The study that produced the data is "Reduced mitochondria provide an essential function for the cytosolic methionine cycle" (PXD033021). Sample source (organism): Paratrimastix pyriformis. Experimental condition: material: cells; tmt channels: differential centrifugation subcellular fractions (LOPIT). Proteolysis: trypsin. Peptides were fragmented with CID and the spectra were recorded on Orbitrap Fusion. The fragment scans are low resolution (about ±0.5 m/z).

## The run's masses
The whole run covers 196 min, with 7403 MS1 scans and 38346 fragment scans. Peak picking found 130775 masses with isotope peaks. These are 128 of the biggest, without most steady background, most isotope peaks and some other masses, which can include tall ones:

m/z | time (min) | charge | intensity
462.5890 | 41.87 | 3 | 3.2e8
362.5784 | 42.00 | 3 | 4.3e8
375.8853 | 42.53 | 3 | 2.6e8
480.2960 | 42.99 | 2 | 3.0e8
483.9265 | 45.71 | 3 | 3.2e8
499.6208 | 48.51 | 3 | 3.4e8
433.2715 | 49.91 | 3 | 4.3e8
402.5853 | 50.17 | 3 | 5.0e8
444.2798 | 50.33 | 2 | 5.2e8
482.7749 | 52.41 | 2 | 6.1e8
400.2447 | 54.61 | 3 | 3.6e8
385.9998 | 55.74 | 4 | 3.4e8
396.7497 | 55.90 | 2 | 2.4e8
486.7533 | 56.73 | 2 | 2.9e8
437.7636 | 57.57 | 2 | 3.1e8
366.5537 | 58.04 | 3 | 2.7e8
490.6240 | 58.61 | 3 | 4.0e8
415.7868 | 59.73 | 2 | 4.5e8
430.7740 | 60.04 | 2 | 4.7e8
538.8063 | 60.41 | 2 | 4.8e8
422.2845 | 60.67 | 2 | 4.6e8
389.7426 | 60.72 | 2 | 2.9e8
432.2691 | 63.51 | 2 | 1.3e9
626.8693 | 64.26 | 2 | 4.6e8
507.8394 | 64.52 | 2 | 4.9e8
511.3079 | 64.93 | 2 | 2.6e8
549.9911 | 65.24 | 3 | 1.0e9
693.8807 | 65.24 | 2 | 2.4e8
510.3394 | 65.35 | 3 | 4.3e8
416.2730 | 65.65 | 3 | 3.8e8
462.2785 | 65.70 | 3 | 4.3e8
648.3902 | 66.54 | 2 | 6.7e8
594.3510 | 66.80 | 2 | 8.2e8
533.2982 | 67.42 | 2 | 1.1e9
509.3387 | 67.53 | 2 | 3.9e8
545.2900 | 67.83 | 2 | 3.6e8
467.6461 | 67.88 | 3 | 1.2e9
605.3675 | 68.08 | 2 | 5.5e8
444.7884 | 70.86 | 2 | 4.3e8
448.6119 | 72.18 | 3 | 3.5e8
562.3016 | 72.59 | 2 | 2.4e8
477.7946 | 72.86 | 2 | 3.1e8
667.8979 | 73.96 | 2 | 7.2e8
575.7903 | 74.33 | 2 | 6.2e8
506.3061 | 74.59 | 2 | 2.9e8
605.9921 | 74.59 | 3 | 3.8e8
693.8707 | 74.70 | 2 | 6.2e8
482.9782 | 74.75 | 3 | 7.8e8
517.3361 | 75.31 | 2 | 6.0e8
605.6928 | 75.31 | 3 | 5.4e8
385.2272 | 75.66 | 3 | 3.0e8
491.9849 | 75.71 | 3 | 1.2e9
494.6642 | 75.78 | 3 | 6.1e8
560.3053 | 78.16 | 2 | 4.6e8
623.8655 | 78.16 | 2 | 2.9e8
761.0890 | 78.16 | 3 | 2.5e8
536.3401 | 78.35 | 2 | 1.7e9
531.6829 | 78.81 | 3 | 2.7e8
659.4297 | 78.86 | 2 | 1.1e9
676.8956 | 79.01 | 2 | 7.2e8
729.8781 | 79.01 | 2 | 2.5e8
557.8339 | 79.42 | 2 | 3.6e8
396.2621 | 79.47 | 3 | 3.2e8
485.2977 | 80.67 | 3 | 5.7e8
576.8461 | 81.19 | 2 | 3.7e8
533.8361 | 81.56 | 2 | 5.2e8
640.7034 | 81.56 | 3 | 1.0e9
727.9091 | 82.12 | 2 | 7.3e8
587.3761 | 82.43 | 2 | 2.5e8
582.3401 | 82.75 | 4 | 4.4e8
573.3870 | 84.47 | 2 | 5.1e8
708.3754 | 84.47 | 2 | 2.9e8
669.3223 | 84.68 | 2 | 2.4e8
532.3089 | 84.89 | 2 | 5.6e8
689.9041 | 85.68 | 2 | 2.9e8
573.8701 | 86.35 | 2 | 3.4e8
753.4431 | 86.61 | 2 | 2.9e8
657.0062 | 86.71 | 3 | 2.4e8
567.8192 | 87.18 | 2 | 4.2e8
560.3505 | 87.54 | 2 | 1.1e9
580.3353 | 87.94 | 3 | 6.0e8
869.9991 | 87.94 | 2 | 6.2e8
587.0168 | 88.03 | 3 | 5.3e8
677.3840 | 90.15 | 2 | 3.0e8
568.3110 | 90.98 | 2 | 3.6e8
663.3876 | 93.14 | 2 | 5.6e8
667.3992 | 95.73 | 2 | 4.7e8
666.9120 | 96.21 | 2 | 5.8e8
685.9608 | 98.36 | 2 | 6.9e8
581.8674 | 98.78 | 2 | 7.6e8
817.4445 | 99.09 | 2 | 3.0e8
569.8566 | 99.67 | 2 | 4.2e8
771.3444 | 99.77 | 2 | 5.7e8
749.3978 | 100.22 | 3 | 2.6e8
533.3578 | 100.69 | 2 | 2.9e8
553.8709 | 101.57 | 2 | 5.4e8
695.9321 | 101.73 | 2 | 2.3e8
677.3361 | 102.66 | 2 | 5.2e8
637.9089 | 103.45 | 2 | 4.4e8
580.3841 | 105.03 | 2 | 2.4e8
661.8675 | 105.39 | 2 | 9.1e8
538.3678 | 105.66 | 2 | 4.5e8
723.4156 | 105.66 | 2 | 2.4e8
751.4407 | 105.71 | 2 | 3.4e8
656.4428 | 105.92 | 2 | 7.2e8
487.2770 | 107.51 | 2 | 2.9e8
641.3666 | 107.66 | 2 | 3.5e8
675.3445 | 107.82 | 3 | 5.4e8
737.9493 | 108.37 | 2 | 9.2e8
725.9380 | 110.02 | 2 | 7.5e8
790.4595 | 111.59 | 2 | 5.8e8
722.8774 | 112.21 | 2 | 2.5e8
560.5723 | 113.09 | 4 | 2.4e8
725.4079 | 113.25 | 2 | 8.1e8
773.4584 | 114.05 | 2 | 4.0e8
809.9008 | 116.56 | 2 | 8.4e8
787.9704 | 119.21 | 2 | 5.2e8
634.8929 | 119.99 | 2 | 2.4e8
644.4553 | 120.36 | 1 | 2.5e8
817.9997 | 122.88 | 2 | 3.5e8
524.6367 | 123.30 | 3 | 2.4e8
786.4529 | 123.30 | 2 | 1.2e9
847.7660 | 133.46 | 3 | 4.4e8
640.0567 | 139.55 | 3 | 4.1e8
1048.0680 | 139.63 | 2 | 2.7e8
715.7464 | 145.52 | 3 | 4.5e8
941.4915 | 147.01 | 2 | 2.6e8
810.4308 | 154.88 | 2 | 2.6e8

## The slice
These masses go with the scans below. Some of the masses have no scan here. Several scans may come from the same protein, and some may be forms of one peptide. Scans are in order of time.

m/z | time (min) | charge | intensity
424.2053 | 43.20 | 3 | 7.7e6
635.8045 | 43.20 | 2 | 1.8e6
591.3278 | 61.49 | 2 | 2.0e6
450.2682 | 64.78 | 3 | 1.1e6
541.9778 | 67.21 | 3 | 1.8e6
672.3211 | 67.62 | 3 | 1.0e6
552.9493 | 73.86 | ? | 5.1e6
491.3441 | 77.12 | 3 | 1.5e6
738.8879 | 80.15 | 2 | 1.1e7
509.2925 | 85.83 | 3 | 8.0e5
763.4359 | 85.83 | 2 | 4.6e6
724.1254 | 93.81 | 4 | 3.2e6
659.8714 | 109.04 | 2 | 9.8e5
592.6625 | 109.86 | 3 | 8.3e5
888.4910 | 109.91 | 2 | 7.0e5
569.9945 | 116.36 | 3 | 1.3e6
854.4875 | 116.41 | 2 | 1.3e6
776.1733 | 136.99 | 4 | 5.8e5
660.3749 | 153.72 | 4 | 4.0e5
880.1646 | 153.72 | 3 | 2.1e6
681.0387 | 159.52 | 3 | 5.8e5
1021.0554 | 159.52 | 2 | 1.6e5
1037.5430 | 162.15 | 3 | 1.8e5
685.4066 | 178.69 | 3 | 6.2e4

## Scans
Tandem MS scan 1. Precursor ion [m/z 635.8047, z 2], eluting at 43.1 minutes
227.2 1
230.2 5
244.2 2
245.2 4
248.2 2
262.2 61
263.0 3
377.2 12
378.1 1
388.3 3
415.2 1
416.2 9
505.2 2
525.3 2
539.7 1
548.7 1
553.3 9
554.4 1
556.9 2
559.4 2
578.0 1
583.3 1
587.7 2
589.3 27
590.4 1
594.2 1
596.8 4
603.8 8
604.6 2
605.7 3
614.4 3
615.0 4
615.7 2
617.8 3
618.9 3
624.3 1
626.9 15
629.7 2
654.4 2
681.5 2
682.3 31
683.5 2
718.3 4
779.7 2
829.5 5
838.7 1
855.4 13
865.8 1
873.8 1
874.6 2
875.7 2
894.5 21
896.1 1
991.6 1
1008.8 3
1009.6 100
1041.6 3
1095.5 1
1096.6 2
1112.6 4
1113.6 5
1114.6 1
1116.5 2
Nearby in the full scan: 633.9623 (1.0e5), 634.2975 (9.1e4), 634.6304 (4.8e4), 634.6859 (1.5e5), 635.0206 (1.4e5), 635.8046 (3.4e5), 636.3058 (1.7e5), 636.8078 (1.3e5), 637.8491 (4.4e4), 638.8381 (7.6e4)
Call: [TMT6plex]-WHEPDDSR
Probability correct: 99%
Source protein: Ectonucleoside triphosphate diphosphohydrolase 3 (PAPYR_10223, A0ABQ8U6D5)
Assignments:
b6: 1009.6
y2: 262.2
b3: 682.3
y5: 589.3
b5: 894.5
precursor-H2O²⁺: 626.9
y7: 855.4
y3: 377.2
b1: 416.2
b2: 553.3
y2-NH3: 245.2
y6: 718.3
a1: 388.3
y5+i: 590.4
b2+i: 554.4
y3+i: 378.1

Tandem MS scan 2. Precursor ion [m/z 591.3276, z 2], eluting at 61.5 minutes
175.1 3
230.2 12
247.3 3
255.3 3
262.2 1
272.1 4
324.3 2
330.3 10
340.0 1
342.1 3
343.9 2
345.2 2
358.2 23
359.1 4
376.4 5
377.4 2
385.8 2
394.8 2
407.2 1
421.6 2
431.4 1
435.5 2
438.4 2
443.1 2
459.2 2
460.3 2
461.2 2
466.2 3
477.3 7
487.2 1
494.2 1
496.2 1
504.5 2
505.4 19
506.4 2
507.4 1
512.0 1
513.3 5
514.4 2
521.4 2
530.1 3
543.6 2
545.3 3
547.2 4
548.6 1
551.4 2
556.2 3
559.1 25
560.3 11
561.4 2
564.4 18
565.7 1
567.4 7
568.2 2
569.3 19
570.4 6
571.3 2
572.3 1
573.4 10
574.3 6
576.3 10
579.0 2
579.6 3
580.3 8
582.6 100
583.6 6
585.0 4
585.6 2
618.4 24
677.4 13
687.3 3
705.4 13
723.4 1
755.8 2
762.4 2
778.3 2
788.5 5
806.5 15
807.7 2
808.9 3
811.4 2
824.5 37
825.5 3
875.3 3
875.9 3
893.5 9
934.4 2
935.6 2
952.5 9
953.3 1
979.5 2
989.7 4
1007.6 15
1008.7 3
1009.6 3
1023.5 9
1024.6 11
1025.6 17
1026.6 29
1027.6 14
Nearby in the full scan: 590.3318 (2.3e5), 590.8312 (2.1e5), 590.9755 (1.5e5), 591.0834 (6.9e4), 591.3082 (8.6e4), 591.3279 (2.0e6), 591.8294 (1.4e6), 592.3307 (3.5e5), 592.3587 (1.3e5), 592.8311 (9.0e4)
Call: [TMT6plex]-QFLSTSNR
Probability correct: 99%
Source protein: Histone deacetylation protein Rxt3 (PAPYR_1380, A0ABQ8USV2)
Assignments:
precursor-H2O²⁺: 582.6
y7: 824.5
b3: 618.4
b1: 358.2
b2: 505.4
y5: 564.4
b7: 1007.6
b5: 806.5
b4: 705.4
y6: 677.4
y4-H2O²⁺: 230.2
a1: 330.3
b6: 893.5
b5-H2O: 788.5
y2-NH3: 272.1
y5-NH3: 547.2
b1+i: 359.1
b4-H2O: 687.3
b7+i: 1008.7
y7+i: 825.5
y1: 175.1
y4-NH3: 460.3
b2+i: 506.4

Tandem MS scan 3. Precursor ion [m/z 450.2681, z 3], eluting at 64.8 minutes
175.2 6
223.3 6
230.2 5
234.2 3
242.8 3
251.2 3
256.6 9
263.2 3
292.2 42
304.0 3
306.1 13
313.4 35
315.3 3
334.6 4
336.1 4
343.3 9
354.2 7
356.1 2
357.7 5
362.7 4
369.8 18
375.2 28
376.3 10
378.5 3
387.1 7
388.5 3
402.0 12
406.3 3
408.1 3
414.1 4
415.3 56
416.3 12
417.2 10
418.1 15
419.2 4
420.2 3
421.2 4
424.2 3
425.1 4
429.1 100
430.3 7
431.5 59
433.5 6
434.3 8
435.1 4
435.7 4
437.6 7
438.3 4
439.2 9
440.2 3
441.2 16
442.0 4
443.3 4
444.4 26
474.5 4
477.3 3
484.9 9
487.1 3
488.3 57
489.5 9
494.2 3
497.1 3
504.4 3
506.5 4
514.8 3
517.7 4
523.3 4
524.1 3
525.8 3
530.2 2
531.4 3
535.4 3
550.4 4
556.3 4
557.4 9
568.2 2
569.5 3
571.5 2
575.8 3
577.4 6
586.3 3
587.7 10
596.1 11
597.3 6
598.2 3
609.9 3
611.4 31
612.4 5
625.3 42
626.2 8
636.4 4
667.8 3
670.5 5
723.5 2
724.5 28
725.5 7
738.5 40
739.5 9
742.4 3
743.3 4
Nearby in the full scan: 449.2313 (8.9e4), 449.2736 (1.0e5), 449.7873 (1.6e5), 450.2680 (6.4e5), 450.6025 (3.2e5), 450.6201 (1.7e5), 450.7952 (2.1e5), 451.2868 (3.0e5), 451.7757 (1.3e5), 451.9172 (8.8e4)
Call: [TMT6plex]-ANPVLHIAER
Probability correct: 99%
Source protein: Deoxynucleoside triphosphate triphosphohydrolase SAMHD1 (PAPYR_517, A0ABQ8UY94)
Assignments:
b6²⁺: 431.5
y4: 488.3
b2: 415.3
y5: 625.3
y6: 738.5
y5²⁺: 313.4
b4: 611.4
b5: 724.5
y3: 375.2
precursor-H2O³⁺: 444.4
y6²⁺: 369.8
b2+i: 416.3
y3+i: 376.3
y6+i: 739.5
y5+i: 626.2
b5+i: 725.5
b4+i: 612.4

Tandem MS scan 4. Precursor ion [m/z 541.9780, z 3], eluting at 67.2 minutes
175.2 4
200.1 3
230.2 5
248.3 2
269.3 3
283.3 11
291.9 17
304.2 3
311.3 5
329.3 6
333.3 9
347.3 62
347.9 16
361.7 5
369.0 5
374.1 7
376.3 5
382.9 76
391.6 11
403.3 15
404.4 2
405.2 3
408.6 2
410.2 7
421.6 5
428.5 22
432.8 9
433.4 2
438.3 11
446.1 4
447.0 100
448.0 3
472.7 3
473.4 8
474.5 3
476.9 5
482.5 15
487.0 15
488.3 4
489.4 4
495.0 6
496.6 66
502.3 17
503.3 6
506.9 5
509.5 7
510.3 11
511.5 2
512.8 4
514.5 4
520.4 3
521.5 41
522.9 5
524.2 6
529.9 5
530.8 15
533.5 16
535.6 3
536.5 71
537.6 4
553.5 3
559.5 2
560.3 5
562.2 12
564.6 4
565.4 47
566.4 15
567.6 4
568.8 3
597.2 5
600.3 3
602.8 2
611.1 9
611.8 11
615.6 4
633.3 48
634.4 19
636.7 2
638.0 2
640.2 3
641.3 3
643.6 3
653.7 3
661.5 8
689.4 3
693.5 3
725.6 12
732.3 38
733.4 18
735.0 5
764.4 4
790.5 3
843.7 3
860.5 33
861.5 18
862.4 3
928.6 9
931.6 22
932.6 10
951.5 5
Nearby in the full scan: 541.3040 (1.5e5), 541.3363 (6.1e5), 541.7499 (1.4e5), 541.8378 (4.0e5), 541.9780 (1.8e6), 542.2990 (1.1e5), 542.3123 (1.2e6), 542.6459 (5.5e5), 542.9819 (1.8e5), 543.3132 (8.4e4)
Call: [TMT6plex]-VVHQAQVMVVER
Probability correct: 99%
Source protein: Band 7 domain-containing protein (PAPYR_3000, A0ABQ8UQP2)
Assignments:
b6²⁺: 447.0
b5²⁺: 382.9
b7²⁺: 496.6
b4²⁺: 347.3
y5: 633.3
b3: 565.4
y6: 732.3
y7: 860.5
b2: 428.5
y8: 931.6
y5+i: 634.4
y6+i: 733.4
y7+i: 861.5
y4: 502.3
y9²⁺: 530.8
y3: 403.3
b3+i: 566.4
b8²⁺: 562.2
b11²⁺: 725.6
b9²⁺: 611.8
b3²⁺: 283.3
y8+i: 932.6
y11³⁺: 432.8
b1: 329.3
y4+i: 503.3
y1: 175.2
y2: 304.2
b4: 693.5
y3+i: 404.4

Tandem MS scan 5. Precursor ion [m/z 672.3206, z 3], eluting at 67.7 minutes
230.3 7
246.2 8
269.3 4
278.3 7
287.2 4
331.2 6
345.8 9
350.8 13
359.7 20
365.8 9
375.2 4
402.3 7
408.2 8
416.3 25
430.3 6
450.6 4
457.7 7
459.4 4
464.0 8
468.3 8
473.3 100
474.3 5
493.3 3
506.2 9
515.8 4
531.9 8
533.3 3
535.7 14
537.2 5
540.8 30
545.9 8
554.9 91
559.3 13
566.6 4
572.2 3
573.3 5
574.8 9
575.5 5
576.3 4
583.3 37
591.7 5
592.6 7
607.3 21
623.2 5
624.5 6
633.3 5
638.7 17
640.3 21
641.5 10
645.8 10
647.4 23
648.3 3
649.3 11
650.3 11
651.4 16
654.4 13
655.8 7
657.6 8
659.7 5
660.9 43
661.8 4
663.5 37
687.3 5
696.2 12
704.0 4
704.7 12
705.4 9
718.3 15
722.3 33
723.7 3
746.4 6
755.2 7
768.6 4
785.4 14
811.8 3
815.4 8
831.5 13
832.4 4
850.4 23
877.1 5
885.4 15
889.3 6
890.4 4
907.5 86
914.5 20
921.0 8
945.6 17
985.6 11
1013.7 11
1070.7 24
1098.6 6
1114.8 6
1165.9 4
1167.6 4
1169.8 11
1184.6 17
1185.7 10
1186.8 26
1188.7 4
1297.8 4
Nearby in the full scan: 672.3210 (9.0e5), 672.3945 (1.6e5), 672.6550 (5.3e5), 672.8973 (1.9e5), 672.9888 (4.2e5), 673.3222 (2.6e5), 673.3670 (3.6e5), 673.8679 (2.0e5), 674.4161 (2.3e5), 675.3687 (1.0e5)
Call: [TMT6plex]-THSYLNYGQDTMEAR
Probability correct: 99%
Source protein: Ectonucleoside triphosphate diphosphohydrolase 3 (PAPYR_10223, A0ABQ8U6D5)
Assignments:
b6²⁺: 473.3
b7²⁺: 554.9
y8: 907.5
b8²⁺: 583.3
y6: 722.3
b5²⁺: 416.3
b9²⁺: 647.4
y7: 850.4
y5: 607.3
b4²⁺: 359.7
y10: 1184.6
b6: 945.6
b13²⁺: 885.4
b4: 718.3
y9²⁺: 535.7
b5: 831.5
b10²⁺: 704.7
y11²⁺: 649.3
y10+i: 1185.7
y4: 506.2
b7-H2O²⁺: 545.9
b14²⁺: 921.0
y2: 246.2
b2: 468.3
b1: 331.2
b5+i: 832.4
y3: 375.2

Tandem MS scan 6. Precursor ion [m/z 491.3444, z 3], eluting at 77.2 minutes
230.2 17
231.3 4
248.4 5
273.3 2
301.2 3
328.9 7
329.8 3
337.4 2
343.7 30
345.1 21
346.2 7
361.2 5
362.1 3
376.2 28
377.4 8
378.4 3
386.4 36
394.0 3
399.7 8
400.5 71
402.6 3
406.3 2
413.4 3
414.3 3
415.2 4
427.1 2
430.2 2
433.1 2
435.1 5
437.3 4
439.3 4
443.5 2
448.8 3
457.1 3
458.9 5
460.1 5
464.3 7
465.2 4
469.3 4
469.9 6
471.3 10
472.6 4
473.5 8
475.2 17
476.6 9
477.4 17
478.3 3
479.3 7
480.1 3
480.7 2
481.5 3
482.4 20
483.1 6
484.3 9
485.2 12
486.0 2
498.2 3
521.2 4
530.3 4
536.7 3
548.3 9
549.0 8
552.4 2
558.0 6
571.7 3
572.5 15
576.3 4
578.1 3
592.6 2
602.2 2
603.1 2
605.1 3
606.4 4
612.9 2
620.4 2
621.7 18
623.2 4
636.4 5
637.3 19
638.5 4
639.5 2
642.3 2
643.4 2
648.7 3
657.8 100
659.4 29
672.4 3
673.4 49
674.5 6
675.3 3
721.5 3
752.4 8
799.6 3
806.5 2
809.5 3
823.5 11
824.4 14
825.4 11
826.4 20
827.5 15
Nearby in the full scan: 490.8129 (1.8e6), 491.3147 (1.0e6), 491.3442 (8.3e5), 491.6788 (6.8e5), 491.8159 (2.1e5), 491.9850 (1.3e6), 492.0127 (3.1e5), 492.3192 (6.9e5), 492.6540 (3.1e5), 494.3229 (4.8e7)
Call: [TMT6plex]-VK[TMT6plex]IPVTK[TMT6plex]
Probability correct: 80%
Source protein: Ectonucleoside triphosphate diphosphohydrolase 3 (PAPYR_10223, A0ABQ8U6D5), if the peptide is right
Assignments:
b3²⁺: 400.5
y4: 673.4
b2²⁺: 343.7
y1: 376.2
y2: 477.4
y6²⁺: 572.5
b6²⁺: 549.0
y1+i: 377.4
y4+i: 674.5
y3: 576.3
y2+i: 478.3
b3: 799.6

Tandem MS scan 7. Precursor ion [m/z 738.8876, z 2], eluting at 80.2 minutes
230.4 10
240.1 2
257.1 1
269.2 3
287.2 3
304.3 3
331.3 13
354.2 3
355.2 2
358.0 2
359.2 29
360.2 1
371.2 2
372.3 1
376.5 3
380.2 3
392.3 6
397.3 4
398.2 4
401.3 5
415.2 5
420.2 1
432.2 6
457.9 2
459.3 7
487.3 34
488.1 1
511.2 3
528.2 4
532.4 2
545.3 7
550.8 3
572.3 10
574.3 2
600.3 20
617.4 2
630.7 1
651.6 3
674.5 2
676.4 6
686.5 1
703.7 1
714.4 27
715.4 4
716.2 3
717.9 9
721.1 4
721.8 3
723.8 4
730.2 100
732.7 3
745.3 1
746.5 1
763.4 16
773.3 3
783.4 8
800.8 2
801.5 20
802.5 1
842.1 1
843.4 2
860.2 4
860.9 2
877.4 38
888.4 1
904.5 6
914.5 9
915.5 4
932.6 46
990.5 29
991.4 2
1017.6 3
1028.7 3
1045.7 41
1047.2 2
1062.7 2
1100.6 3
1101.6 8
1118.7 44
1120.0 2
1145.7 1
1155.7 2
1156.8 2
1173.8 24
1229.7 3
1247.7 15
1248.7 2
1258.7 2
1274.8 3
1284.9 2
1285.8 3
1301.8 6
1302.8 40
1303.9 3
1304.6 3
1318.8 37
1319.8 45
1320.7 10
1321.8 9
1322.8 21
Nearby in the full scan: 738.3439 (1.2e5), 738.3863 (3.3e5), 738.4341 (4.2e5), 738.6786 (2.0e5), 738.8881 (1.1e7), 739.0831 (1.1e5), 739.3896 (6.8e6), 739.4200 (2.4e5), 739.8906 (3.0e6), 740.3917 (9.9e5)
Call: [TMT6plex]-EQINSMLQER
Probability correct: 99%
Source protein: Band 7 domain-containing protein (PAPYR_3000, A0ABQ8UQP2)
Assignments:
precursor-H2O²⁺: 730.2
b6: 932.6
y9: 1118.7
b7: 1045.7
b9: 1302.8
y7: 877.4
b2: 487.3
y8: 990.5
b1: 359.2
b4: 714.4
b8: 1173.8
b5: 801.5
b3: 600.3
y6: 763.4
a1: 331.3
a3: 572.3
b6-H2O: 914.5
y9-NH3: 1101.6
b5-H2O: 783.4
a2: 459.3
y4: 545.3
a6: 904.5
y5: 676.4
y3: 432.2
y3-NH3: 415.2
b4+i: 715.4
y4-NH3: 528.2
b9+i: 1303.9
y9-H2O: 1100.6
b7-NH3: 1028.7
y2-NH3: 287.2
a7: 1017.6
y2: 304.3
b9-NH3: 1285.8
y8+i: 991.4
b5+i: 802.5
b2+i: 488.1
b1+i: 360.2

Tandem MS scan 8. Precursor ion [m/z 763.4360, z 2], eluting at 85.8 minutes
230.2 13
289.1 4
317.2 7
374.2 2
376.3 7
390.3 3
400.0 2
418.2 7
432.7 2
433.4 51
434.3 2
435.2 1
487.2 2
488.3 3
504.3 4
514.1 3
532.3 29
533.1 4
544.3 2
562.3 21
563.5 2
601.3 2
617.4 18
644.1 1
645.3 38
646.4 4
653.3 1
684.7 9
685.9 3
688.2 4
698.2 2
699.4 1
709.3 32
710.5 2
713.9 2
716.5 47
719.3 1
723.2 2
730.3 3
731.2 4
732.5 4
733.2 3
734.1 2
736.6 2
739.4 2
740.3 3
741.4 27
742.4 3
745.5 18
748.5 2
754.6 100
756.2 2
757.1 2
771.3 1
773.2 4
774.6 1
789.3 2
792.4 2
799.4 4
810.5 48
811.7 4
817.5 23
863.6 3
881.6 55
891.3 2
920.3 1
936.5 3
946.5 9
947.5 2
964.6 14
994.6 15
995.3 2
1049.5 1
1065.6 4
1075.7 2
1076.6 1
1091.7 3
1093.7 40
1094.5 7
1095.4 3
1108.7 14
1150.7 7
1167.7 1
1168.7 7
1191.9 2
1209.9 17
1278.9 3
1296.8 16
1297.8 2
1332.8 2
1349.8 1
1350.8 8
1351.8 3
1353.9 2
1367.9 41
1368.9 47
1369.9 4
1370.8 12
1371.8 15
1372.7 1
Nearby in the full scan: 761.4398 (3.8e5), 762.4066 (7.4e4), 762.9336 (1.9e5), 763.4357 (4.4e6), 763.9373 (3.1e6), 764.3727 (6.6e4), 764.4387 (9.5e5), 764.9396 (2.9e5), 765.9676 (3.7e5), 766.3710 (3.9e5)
Call: [TMT6plex]-STNLATFEGK[TMT6plex]
Probability correct: 99%
Source protein: Ectonucleoside triphosphate diphosphohydrolase 3 (PAPYR_10223, A0ABQ8U6D5)
Assignments:
precursor-H2O²⁺: 754.6
y6: 881.6
y2: 433.4
y5: 810.5
b5: 716.5
b8: 1093.7
b4: 645.3
y4: 709.3
b3: 532.3
b6: 817.5
y3: 562.3
a4: 617.4
y9: 1209.9
y7: 994.6
y8: 1108.7
b7: 964.6
b7-H2O: 946.5
b1: 317.2
b8+i: 1094.5
b9: 1150.7
b2: 418.2
y1: 376.3
b6-H2O: 799.4
a1: 289.1
b3+i: 533.1
b4+i: 646.4
a3: 504.3
a8: 1065.6
y6-H2O: 863.6
y8-NH3: 1091.7
a2: 390.3
y2+i: 434.3
y5-H2O: 792.4
y9-H2O: 1191.9
y4+i: 710.5

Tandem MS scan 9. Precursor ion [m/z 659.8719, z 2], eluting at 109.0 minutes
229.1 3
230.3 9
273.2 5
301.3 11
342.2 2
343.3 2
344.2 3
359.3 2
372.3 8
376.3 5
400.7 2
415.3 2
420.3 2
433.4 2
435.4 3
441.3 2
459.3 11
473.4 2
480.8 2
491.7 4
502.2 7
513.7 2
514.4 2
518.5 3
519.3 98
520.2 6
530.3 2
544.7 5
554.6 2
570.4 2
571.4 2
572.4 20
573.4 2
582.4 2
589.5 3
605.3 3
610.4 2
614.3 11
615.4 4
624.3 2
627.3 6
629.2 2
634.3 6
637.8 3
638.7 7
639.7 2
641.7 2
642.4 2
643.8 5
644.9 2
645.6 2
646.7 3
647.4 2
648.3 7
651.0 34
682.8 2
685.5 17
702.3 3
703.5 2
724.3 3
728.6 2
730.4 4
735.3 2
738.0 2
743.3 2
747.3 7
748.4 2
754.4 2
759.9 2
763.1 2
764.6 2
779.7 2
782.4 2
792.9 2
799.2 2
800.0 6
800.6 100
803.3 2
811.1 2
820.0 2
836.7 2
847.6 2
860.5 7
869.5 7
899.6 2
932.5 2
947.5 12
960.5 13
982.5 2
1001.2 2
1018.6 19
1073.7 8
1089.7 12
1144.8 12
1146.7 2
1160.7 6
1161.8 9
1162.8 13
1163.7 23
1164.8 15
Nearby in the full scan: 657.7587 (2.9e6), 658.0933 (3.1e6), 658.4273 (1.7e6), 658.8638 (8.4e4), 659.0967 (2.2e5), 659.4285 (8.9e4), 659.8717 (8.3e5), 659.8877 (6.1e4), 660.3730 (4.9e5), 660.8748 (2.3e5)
Call: [TMT6plex]-AASLLDC[Carbamidomethyl]LAR
Probability correct: 99%
Source protein: Deoxynucleoside triphosphate triphosphohydrolase SAMHD1 (PAPYR_517, A0ABQ8UY94)
Assignments:
b6: 800.6
y4: 519.3
precursor-H2O²⁺: 651.0
b4: 572.4
y9: 1018.6
b5: 685.5
b7: 960.5
b9: 1144.8
y8: 947.5
b3: 459.3
b1: 301.3
b8: 1073.7
b2: 372.3
y7: 860.5
y4-NH3: 502.2
y4+i: 520.2
y5: 634.3
a1: 273.2
y6-NH3: 730.4
y2-NH3: 229.1
a2: 344.2
y3-NH3: 342.2
b4+i: 573.4

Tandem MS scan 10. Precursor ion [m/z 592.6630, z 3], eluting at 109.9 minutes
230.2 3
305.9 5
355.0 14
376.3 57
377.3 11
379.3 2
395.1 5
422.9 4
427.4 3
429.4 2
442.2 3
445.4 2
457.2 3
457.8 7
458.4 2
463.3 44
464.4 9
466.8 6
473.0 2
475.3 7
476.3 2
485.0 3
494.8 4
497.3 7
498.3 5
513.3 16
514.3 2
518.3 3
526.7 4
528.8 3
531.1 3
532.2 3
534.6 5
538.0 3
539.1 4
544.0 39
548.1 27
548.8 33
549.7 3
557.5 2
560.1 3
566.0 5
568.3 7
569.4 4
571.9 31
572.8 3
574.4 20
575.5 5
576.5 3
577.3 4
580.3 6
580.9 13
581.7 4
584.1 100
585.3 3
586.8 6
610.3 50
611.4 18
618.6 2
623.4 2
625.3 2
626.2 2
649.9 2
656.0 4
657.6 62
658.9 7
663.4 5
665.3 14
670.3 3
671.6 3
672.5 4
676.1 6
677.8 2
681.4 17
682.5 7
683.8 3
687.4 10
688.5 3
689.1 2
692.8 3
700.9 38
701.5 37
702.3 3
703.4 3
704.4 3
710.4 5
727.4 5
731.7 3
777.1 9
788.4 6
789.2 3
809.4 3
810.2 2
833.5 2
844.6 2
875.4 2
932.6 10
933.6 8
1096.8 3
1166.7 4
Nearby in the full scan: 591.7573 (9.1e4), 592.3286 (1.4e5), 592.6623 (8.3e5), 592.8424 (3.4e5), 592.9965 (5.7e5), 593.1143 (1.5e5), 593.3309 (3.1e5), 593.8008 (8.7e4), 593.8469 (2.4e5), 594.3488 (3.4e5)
Call: [TMT6plex]-GPLAGYSGYAFSK[TMT6plex]
Probability correct: 99%
Source protein: Uncharacterized protein (PAPYR_5281, A0ABQ8UHT9)
Assignments:
b10²⁺: 584.1
b11²⁺: 657.6
y1: 376.3
y3: 610.3
y2: 463.3
b12²⁺: 700.9
b9²⁺: 548.8
y3+i: 611.4
y4: 681.4
y1+i: 377.3
b8: 932.6
y2+i: 464.4
b3: 497.3
y4+i: 682.5
b4: 568.3
b6: 788.4
y4-H2O: 663.4
y7²⁺: 494.8
b6+i: 789.2
b5: 625.3

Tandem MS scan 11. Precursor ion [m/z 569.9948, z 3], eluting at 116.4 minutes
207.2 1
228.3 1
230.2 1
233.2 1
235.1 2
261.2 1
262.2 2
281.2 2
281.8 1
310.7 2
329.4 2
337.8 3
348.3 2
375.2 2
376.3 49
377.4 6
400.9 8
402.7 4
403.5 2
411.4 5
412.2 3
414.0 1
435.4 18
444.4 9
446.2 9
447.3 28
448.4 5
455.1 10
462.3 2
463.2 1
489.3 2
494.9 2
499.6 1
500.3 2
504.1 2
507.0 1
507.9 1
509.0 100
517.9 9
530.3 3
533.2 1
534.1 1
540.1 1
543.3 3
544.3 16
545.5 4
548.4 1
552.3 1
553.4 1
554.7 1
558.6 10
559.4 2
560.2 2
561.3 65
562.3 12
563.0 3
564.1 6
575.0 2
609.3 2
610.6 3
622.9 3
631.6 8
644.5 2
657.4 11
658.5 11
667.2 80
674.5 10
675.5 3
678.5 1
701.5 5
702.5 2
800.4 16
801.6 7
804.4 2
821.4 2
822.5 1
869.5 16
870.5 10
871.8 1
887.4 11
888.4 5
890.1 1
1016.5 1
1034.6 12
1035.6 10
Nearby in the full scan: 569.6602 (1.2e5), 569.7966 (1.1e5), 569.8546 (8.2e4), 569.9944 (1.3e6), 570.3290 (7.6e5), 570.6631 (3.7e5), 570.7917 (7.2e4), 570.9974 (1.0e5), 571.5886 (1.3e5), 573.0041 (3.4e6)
Call: [TMT6plex]-AIDDGVSFLNAK[TMT6plex]
Probability correct: 99%
Source protein: Ribonuclease CAF1 (PAPYR_4127, A0ABQ8UKJ9)
Assignments:
b8-H2O²⁺: 509.0
b11²⁺: 667.2
y3: 561.3
y1: 376.3
y2: 447.3
b7-H2O²⁺: 435.4
b7-H2O: 869.5
y3-NH3: 544.3
b6: 800.4
y3+i: 562.3
b8: 1034.6
y4-NH3: 657.4
b7: 887.4
y4: 674.5
y6²⁺: 455.1
b7-H2O+i: 870.5
y6-NH3²⁺ or y6-H2O²⁺: 446.2
b8²⁺: 517.9
b7²⁺: 444.4
b10²⁺: 631.6
b6²⁺: 400.9
b6+i: 801.6
y1+i: 377.4
b7+i: 888.4
b5: 701.5
y2+i: 448.4
y5²⁺: 411.4
y3-NH3+i: 545.5
y4+i: 675.5
y4²⁺: 337.8
b5+i: 702.5

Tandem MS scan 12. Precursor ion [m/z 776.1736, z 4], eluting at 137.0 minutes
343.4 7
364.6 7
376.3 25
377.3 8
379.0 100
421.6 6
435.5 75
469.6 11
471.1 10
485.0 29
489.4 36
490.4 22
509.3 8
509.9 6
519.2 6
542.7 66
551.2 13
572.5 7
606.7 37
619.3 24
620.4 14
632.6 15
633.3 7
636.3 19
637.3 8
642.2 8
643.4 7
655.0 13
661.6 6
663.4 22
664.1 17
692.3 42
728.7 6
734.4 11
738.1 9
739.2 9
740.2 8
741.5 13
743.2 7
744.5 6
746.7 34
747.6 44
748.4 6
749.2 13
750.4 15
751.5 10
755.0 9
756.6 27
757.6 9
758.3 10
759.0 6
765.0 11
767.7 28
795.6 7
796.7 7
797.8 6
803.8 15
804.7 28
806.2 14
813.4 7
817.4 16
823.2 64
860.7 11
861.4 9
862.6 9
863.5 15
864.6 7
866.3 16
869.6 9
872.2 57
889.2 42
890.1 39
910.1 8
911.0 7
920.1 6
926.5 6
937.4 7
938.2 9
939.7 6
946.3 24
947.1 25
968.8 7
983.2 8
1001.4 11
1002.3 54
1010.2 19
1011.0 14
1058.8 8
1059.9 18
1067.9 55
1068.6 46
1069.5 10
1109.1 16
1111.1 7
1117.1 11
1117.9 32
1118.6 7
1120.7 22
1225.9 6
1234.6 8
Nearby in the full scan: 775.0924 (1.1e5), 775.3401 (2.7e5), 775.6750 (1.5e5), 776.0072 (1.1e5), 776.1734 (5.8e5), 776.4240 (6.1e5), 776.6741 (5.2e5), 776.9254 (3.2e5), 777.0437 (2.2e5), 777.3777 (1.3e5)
Call: [TMT6plex]-IFEHLVDQNGIDLDREDINFIK[TMT6plex]
Probability correct: 99%
Source protein: Deoxynucleoside triphosphate triphosphohydrolase SAMHD1 (PAPYR_517, A0ABQ8UY94)
Assignments:
b4²⁺: 379.0
b5²⁺: 435.5
b7²⁺: 542.7
y16²⁺: 1067.9
y13²⁺: 889.2
b10²⁺: 692.3
b8²⁺: 606.7
y2: 489.4
y10²⁺: 746.7
b6²⁺: 485.0
b4: 756.6
y1: 376.3
b3: 619.3
y14²⁺: 946.3
b9²⁺: 663.4
y15²⁺: 1010.2
y3: 636.3
y11²⁺: 803.8
y5: 863.5
y4: 750.4
y8²⁺: 632.6
b12²⁺: 806.2
y12²⁺: 860.7
y17²⁺: 1117.1
b13²⁺: 862.6
b5: 869.6
b4+i: 757.6
y1+i: 377.3
y3+i: 637.3
y5+i: 864.6
b1: 343.4
b14²⁺: 920.1

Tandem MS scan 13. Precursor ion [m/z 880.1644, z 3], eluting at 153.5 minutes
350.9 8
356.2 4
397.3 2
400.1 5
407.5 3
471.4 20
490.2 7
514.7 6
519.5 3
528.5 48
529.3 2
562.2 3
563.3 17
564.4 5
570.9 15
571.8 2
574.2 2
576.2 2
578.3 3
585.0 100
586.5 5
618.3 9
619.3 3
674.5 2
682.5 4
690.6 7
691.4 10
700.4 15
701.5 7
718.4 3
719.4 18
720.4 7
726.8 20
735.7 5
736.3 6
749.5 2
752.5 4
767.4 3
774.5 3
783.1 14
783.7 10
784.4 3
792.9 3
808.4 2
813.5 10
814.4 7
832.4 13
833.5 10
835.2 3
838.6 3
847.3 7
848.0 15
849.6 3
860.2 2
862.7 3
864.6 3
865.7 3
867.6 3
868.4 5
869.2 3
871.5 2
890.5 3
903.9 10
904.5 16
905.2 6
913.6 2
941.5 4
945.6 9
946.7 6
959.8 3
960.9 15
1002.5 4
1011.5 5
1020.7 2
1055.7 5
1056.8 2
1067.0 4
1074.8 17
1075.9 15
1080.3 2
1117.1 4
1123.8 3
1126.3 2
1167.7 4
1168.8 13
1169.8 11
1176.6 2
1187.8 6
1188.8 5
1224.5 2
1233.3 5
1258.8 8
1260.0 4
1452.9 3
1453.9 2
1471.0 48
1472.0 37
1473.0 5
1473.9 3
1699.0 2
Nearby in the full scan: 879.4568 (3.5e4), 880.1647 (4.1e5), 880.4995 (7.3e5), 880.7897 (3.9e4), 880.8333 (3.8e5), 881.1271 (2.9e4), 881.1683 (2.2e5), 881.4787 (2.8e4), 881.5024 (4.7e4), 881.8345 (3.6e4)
Call: [TMT6plex]-AVYHIQNLPDAIELLTQTTLR
Probability correct: 99%
Source protein: Band 7 domain-containing protein (PAPYR_3000, A0ABQ8UQP2)
Assignments:
b8²⁺: 585.0
b7²⁺: 528.5
y13: 1471.0
y13+i: 1472.0
b11²⁺: 726.8
b6²⁺: 471.4
y6: 719.4
y9: 1074.8
b3: 563.3
b13²⁺: 848.0
b4: 700.4
y9+i: 1075.9
b15²⁺: 960.9
b12²⁺: 783.1
y7: 832.4
b8: 1168.8
b14²⁺: 903.9
b5: 813.5
y8: 945.6
y5: 618.3
y11: 1258.8
y6+i: 720.4
y4: 490.2
y8+i: 946.7
y10: 1187.8
b7: 1055.7
y10+i: 1188.8
b3+i: 564.4
y11+i: 1260.0
b6: 941.5
y15²⁺: 849.6
y5+i: 619.3
b7+i: 1056.8

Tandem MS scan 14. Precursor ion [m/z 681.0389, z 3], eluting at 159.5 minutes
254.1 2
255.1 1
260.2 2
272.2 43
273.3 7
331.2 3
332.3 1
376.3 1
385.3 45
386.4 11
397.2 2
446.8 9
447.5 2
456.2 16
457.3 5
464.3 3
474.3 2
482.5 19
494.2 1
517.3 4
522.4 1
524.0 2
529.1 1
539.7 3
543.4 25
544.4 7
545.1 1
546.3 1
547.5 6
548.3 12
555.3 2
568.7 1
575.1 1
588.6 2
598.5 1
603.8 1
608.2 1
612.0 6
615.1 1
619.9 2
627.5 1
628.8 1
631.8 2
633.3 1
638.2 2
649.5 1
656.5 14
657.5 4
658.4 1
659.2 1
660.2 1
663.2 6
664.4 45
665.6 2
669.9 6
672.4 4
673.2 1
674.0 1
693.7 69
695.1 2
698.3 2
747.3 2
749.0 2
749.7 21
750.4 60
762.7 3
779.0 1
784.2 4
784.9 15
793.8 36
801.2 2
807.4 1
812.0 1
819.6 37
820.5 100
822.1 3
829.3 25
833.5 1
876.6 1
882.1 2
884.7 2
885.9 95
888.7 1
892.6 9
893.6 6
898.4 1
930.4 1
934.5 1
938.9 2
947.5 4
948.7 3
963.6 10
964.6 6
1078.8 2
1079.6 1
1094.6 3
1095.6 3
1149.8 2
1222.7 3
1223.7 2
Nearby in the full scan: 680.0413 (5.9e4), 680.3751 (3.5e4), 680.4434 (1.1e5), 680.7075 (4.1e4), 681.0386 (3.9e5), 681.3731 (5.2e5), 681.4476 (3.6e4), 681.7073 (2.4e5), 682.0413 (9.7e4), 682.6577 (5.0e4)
Call: [TMT6plex]-ATDYLVAMQYLSALPR
Probability correct: 99%
Source protein: Band 7 domain-containing protein (PAPYR_3000, A0ABQ8UQP2)
Assignments:
y14²⁺: 820.5
b14²⁺: 885.9
b10²⁺: 693.7
y3: 385.3
y2: 272.2
y7: 819.6
b12²⁺: 793.8
y5: 543.4
b13²⁺: 829.3
b11²⁺: 749.7
b7²⁺: 482.5
y4: 456.2
b12-H2O²⁺ or b12-NH3²⁺: 784.9
y6: 656.5
b8²⁺: 548.3
y3+i: 386.4
b7: 963.6
b6²⁺: 446.8
b6: 892.6
y5+i: 544.4
b6+i: 893.6
b7+i: 964.6
b9²⁺: 612.0
y4+i: 457.3
y8: 947.5
y6+i: 657.5
y12-H2O²⁺: 672.4
b3: 517.3
b8: 1094.6
b8+i: 1095.6
y8+i: 948.7
b9: 1222.7
y9: 1078.8
y8²⁺: 474.3
b9+i: 1223.7

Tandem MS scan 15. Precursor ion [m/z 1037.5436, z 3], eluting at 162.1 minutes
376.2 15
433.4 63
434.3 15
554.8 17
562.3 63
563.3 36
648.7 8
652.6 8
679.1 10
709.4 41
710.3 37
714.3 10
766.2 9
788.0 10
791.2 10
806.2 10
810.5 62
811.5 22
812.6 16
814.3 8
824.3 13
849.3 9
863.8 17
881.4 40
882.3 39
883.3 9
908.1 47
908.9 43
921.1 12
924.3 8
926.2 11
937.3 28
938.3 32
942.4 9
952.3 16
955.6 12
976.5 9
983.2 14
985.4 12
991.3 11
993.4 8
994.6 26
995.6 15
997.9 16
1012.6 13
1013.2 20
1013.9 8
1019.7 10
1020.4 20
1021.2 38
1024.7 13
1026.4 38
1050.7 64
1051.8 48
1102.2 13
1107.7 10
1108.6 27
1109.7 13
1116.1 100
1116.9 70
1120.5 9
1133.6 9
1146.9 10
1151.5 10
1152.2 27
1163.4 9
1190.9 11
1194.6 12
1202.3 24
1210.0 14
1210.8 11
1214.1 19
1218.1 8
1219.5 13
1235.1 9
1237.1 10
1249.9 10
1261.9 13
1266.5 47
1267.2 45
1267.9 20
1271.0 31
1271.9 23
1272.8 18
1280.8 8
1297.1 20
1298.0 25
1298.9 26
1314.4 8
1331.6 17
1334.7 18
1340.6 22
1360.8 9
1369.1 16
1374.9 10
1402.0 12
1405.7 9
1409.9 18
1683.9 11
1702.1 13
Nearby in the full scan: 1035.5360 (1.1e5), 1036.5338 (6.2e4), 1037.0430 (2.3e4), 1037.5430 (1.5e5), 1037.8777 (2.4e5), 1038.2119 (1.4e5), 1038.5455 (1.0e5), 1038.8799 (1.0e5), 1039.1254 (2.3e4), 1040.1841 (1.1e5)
Compared with scan 8, this peptide measures about 1584.75 Da heavier. Recurring here: scan 8's y1, y2, y3, y4, y5, y6, y7 and y8.
Call: [TMT6plex]-VTSGSYLIGYMDGQLSTNLATFEGK[TMT6plex]
Probability correct: 99%
Source protein: Ectonucleoside triphosphate diphosphohydrolase 3 (PAPYR_10223, A0ABQ8U6D5)
Assignments:
b19²⁺: 1116.1
b8: 1050.7
y3: 562.3
y2: 433.4
y5: 810.5
b8+i: 1051.8
b15²⁺: 908.1
y4: 709.4
y6: 881.4
y8: 1108.6
y7: 994.6
y22²⁺: 1298.0
y5+i: 811.5
y11: 1409.9
y2+i: 434.3
y7+i: 995.6
y1: 376.2
y8+i: 1109.7
y15²⁺: 921.1
b9: 1107.7

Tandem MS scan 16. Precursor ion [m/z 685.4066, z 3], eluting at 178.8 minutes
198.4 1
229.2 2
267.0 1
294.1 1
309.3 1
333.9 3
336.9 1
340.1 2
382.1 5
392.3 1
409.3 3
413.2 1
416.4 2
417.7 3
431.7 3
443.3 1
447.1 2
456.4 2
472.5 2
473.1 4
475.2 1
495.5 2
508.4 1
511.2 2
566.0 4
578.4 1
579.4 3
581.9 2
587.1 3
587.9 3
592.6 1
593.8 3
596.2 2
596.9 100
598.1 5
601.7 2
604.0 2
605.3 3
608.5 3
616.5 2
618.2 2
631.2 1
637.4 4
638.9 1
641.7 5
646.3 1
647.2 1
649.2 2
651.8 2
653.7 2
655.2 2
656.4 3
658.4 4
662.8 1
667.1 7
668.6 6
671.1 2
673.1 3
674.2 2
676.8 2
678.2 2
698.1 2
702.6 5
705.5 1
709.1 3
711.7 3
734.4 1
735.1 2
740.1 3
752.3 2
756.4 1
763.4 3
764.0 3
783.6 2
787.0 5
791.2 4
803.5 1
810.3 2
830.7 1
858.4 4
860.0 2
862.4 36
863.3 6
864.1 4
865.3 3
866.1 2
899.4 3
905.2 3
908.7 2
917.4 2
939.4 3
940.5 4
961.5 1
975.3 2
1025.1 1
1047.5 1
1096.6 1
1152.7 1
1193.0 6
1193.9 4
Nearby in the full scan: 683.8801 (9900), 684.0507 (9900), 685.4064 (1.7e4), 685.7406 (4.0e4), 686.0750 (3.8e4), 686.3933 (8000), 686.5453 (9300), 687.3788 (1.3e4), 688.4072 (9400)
Call: [TMT6plex]-IIC[Carbamidomethyl]FVPPVDVVLNIAR
Probability correct: 75%
Source protein: F-box domain-containing protein (PAPYR_7918, A0ABQ8UDC3), if the peptide is right
Assignments:
y11²⁺: 596.9
b5: 862.4
b5+i: 863.3
y4: 473.1
b4: 763.4
y8: 899.4

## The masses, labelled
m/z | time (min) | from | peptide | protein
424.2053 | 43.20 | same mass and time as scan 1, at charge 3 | [TMT6plex]-WHEPDDSR | Ectonucleoside triphosphate diphosphohydrolase 3 (A0ABQ8U6D5)
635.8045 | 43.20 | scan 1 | [TMT6plex]-WHEPDDSR | Ectonucleoside triphosphate diphosphohydrolase 3 (A0ABQ8U6D5)
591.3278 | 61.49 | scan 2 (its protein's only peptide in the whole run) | [TMT6plex]-QFLSTSNR | Histone deacetylation protein Rxt3 (A0ABQ8USV2) (rests on one peptide)
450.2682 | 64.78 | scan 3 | [TMT6plex]-ANPVLHIAER | Deoxynucleoside triphosphate triphosphohydrolase SAMHD1 (A0ABQ8UY94)
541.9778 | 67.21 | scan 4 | [TMT6plex]-VVHQAQVMVVER | Band 7 domain-containing protein (A0ABQ8UQP2)
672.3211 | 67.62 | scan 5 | [TMT6plex]-THSYLNYGQDTMEAR | Ectonucleoside triphosphate diphosphohydrolase 3 (A0ABQ8U6D5)
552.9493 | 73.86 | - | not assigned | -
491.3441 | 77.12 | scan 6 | [TMT6plex]-VK[TMT6plex]IPVTK[TMT6plex] (uncertain) | Ectonucleoside triphosphate diphosphohydrolase 3 (A0ABQ8U6D5), if the peptide is right
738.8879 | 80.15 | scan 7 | [TMT6plex]-EQINSMLQER | Band 7 domain-containing protein (A0ABQ8UQP2)
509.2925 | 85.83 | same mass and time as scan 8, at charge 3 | [TMT6plex]-STNLATFEGK[TMT6plex] | Ectonucleoside triphosphate diphosphohydrolase 3 (A0ABQ8U6D5)
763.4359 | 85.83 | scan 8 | [TMT6plex]-STNLATFEGK[TMT6plex] | Ectonucleoside triphosphate diphosphohydrolase 3 (A0ABQ8U6D5)
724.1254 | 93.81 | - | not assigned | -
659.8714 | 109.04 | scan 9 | [TMT6plex]-AASLLDC[Carbamidomethyl]LAR | Deoxynucleoside triphosphate triphosphohydrolase SAMHD1 (A0ABQ8UY94)
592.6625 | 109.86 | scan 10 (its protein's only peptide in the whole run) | [TMT6plex]-GPLAGYSGYAFSK[TMT6plex] | Uncharacterized protein (A0ABQ8UHT9) (rests on one peptide)
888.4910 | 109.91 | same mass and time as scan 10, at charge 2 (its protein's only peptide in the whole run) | [TMT6plex]-GPLAGYSGYAFSK[TMT6plex] | Uncharacterized protein (A0ABQ8UHT9) (rests on one peptide)
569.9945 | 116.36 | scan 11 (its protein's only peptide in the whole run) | [TMT6plex]-AIDDGVSFLNAK[TMT6plex] | Ribonuclease CAF1 (A0ABQ8UKJ9) (rests on one peptide)
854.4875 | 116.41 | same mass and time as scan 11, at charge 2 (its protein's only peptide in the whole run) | [TMT6plex]-AIDDGVSFLNAK[TMT6plex] | Ribonuclease CAF1 (A0ABQ8UKJ9) (rests on one peptide)
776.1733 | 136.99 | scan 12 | [TMT6plex]-IFEHLVDQNGIDLDREDINFIK[TMT6plex] | Deoxynucleoside triphosphate triphosphohydrolase SAMHD1 (A0ABQ8UY94)
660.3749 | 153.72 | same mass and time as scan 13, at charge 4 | [TMT6plex]-AVYHIQNLPDAIELLTQTTLR | Band 7 domain-containing protein (A0ABQ8UQP2)
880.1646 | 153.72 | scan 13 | [TMT6plex]-AVYHIQNLPDAIELLTQTTLR | Band 7 domain-containing protein (A0ABQ8UQP2)
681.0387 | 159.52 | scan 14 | [TMT6plex]-ATDYLVAMQYLSALPR | Band 7 domain-containing protein (A0ABQ8UQP2)
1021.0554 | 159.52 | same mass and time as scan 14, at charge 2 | [TMT6plex]-ATDYLVAMQYLSALPR | Band 7 domain-containing protein (A0ABQ8UQP2)
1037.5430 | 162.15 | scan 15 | [TMT6plex]-VTSGSYLIGYMDGQLSTNLATFEGK[TMT6plex] | Ectonucleoside triphosphate diphosphohydrolase 3 (A0ABQ8U6D5)
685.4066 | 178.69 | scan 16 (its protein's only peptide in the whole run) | [TMT6plex]-IIC[Carbamidomethyl]FVPPVDVVLNIAR (uncertain) | F-box domain-containing protein (A0ABQ8UDC3), if the peptide is right (rests on one peptide)

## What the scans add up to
- Scans 1, 5, 8 and 15: 4 peptides of Ectonucleoside triphosphate diphosphohydrolase 3 (PAPYR_10223, A0ABQ8U6D5). These scans cover residues 211-225 and 453-485 of its 716 residues. Scan 6 may belong here too.
- Scans 3, 9 and 12: 3 peptides of Deoxynucleoside triphosphate triphosphohydrolase SAMHD1 (PAPYR_517, A0ABQ8UY94). These scans cover residues 164-185, 325-334 and 1276-1285 of its 1389 residues.
- Scans 4, 7, 13 and 14: 4 peptides of Band 7 domain-containing protein (PAPYR_3000, A0ABQ8UQP2). These scans cover residues 51-62, 149-169, 185-194 and 306-321 of its 353 residues.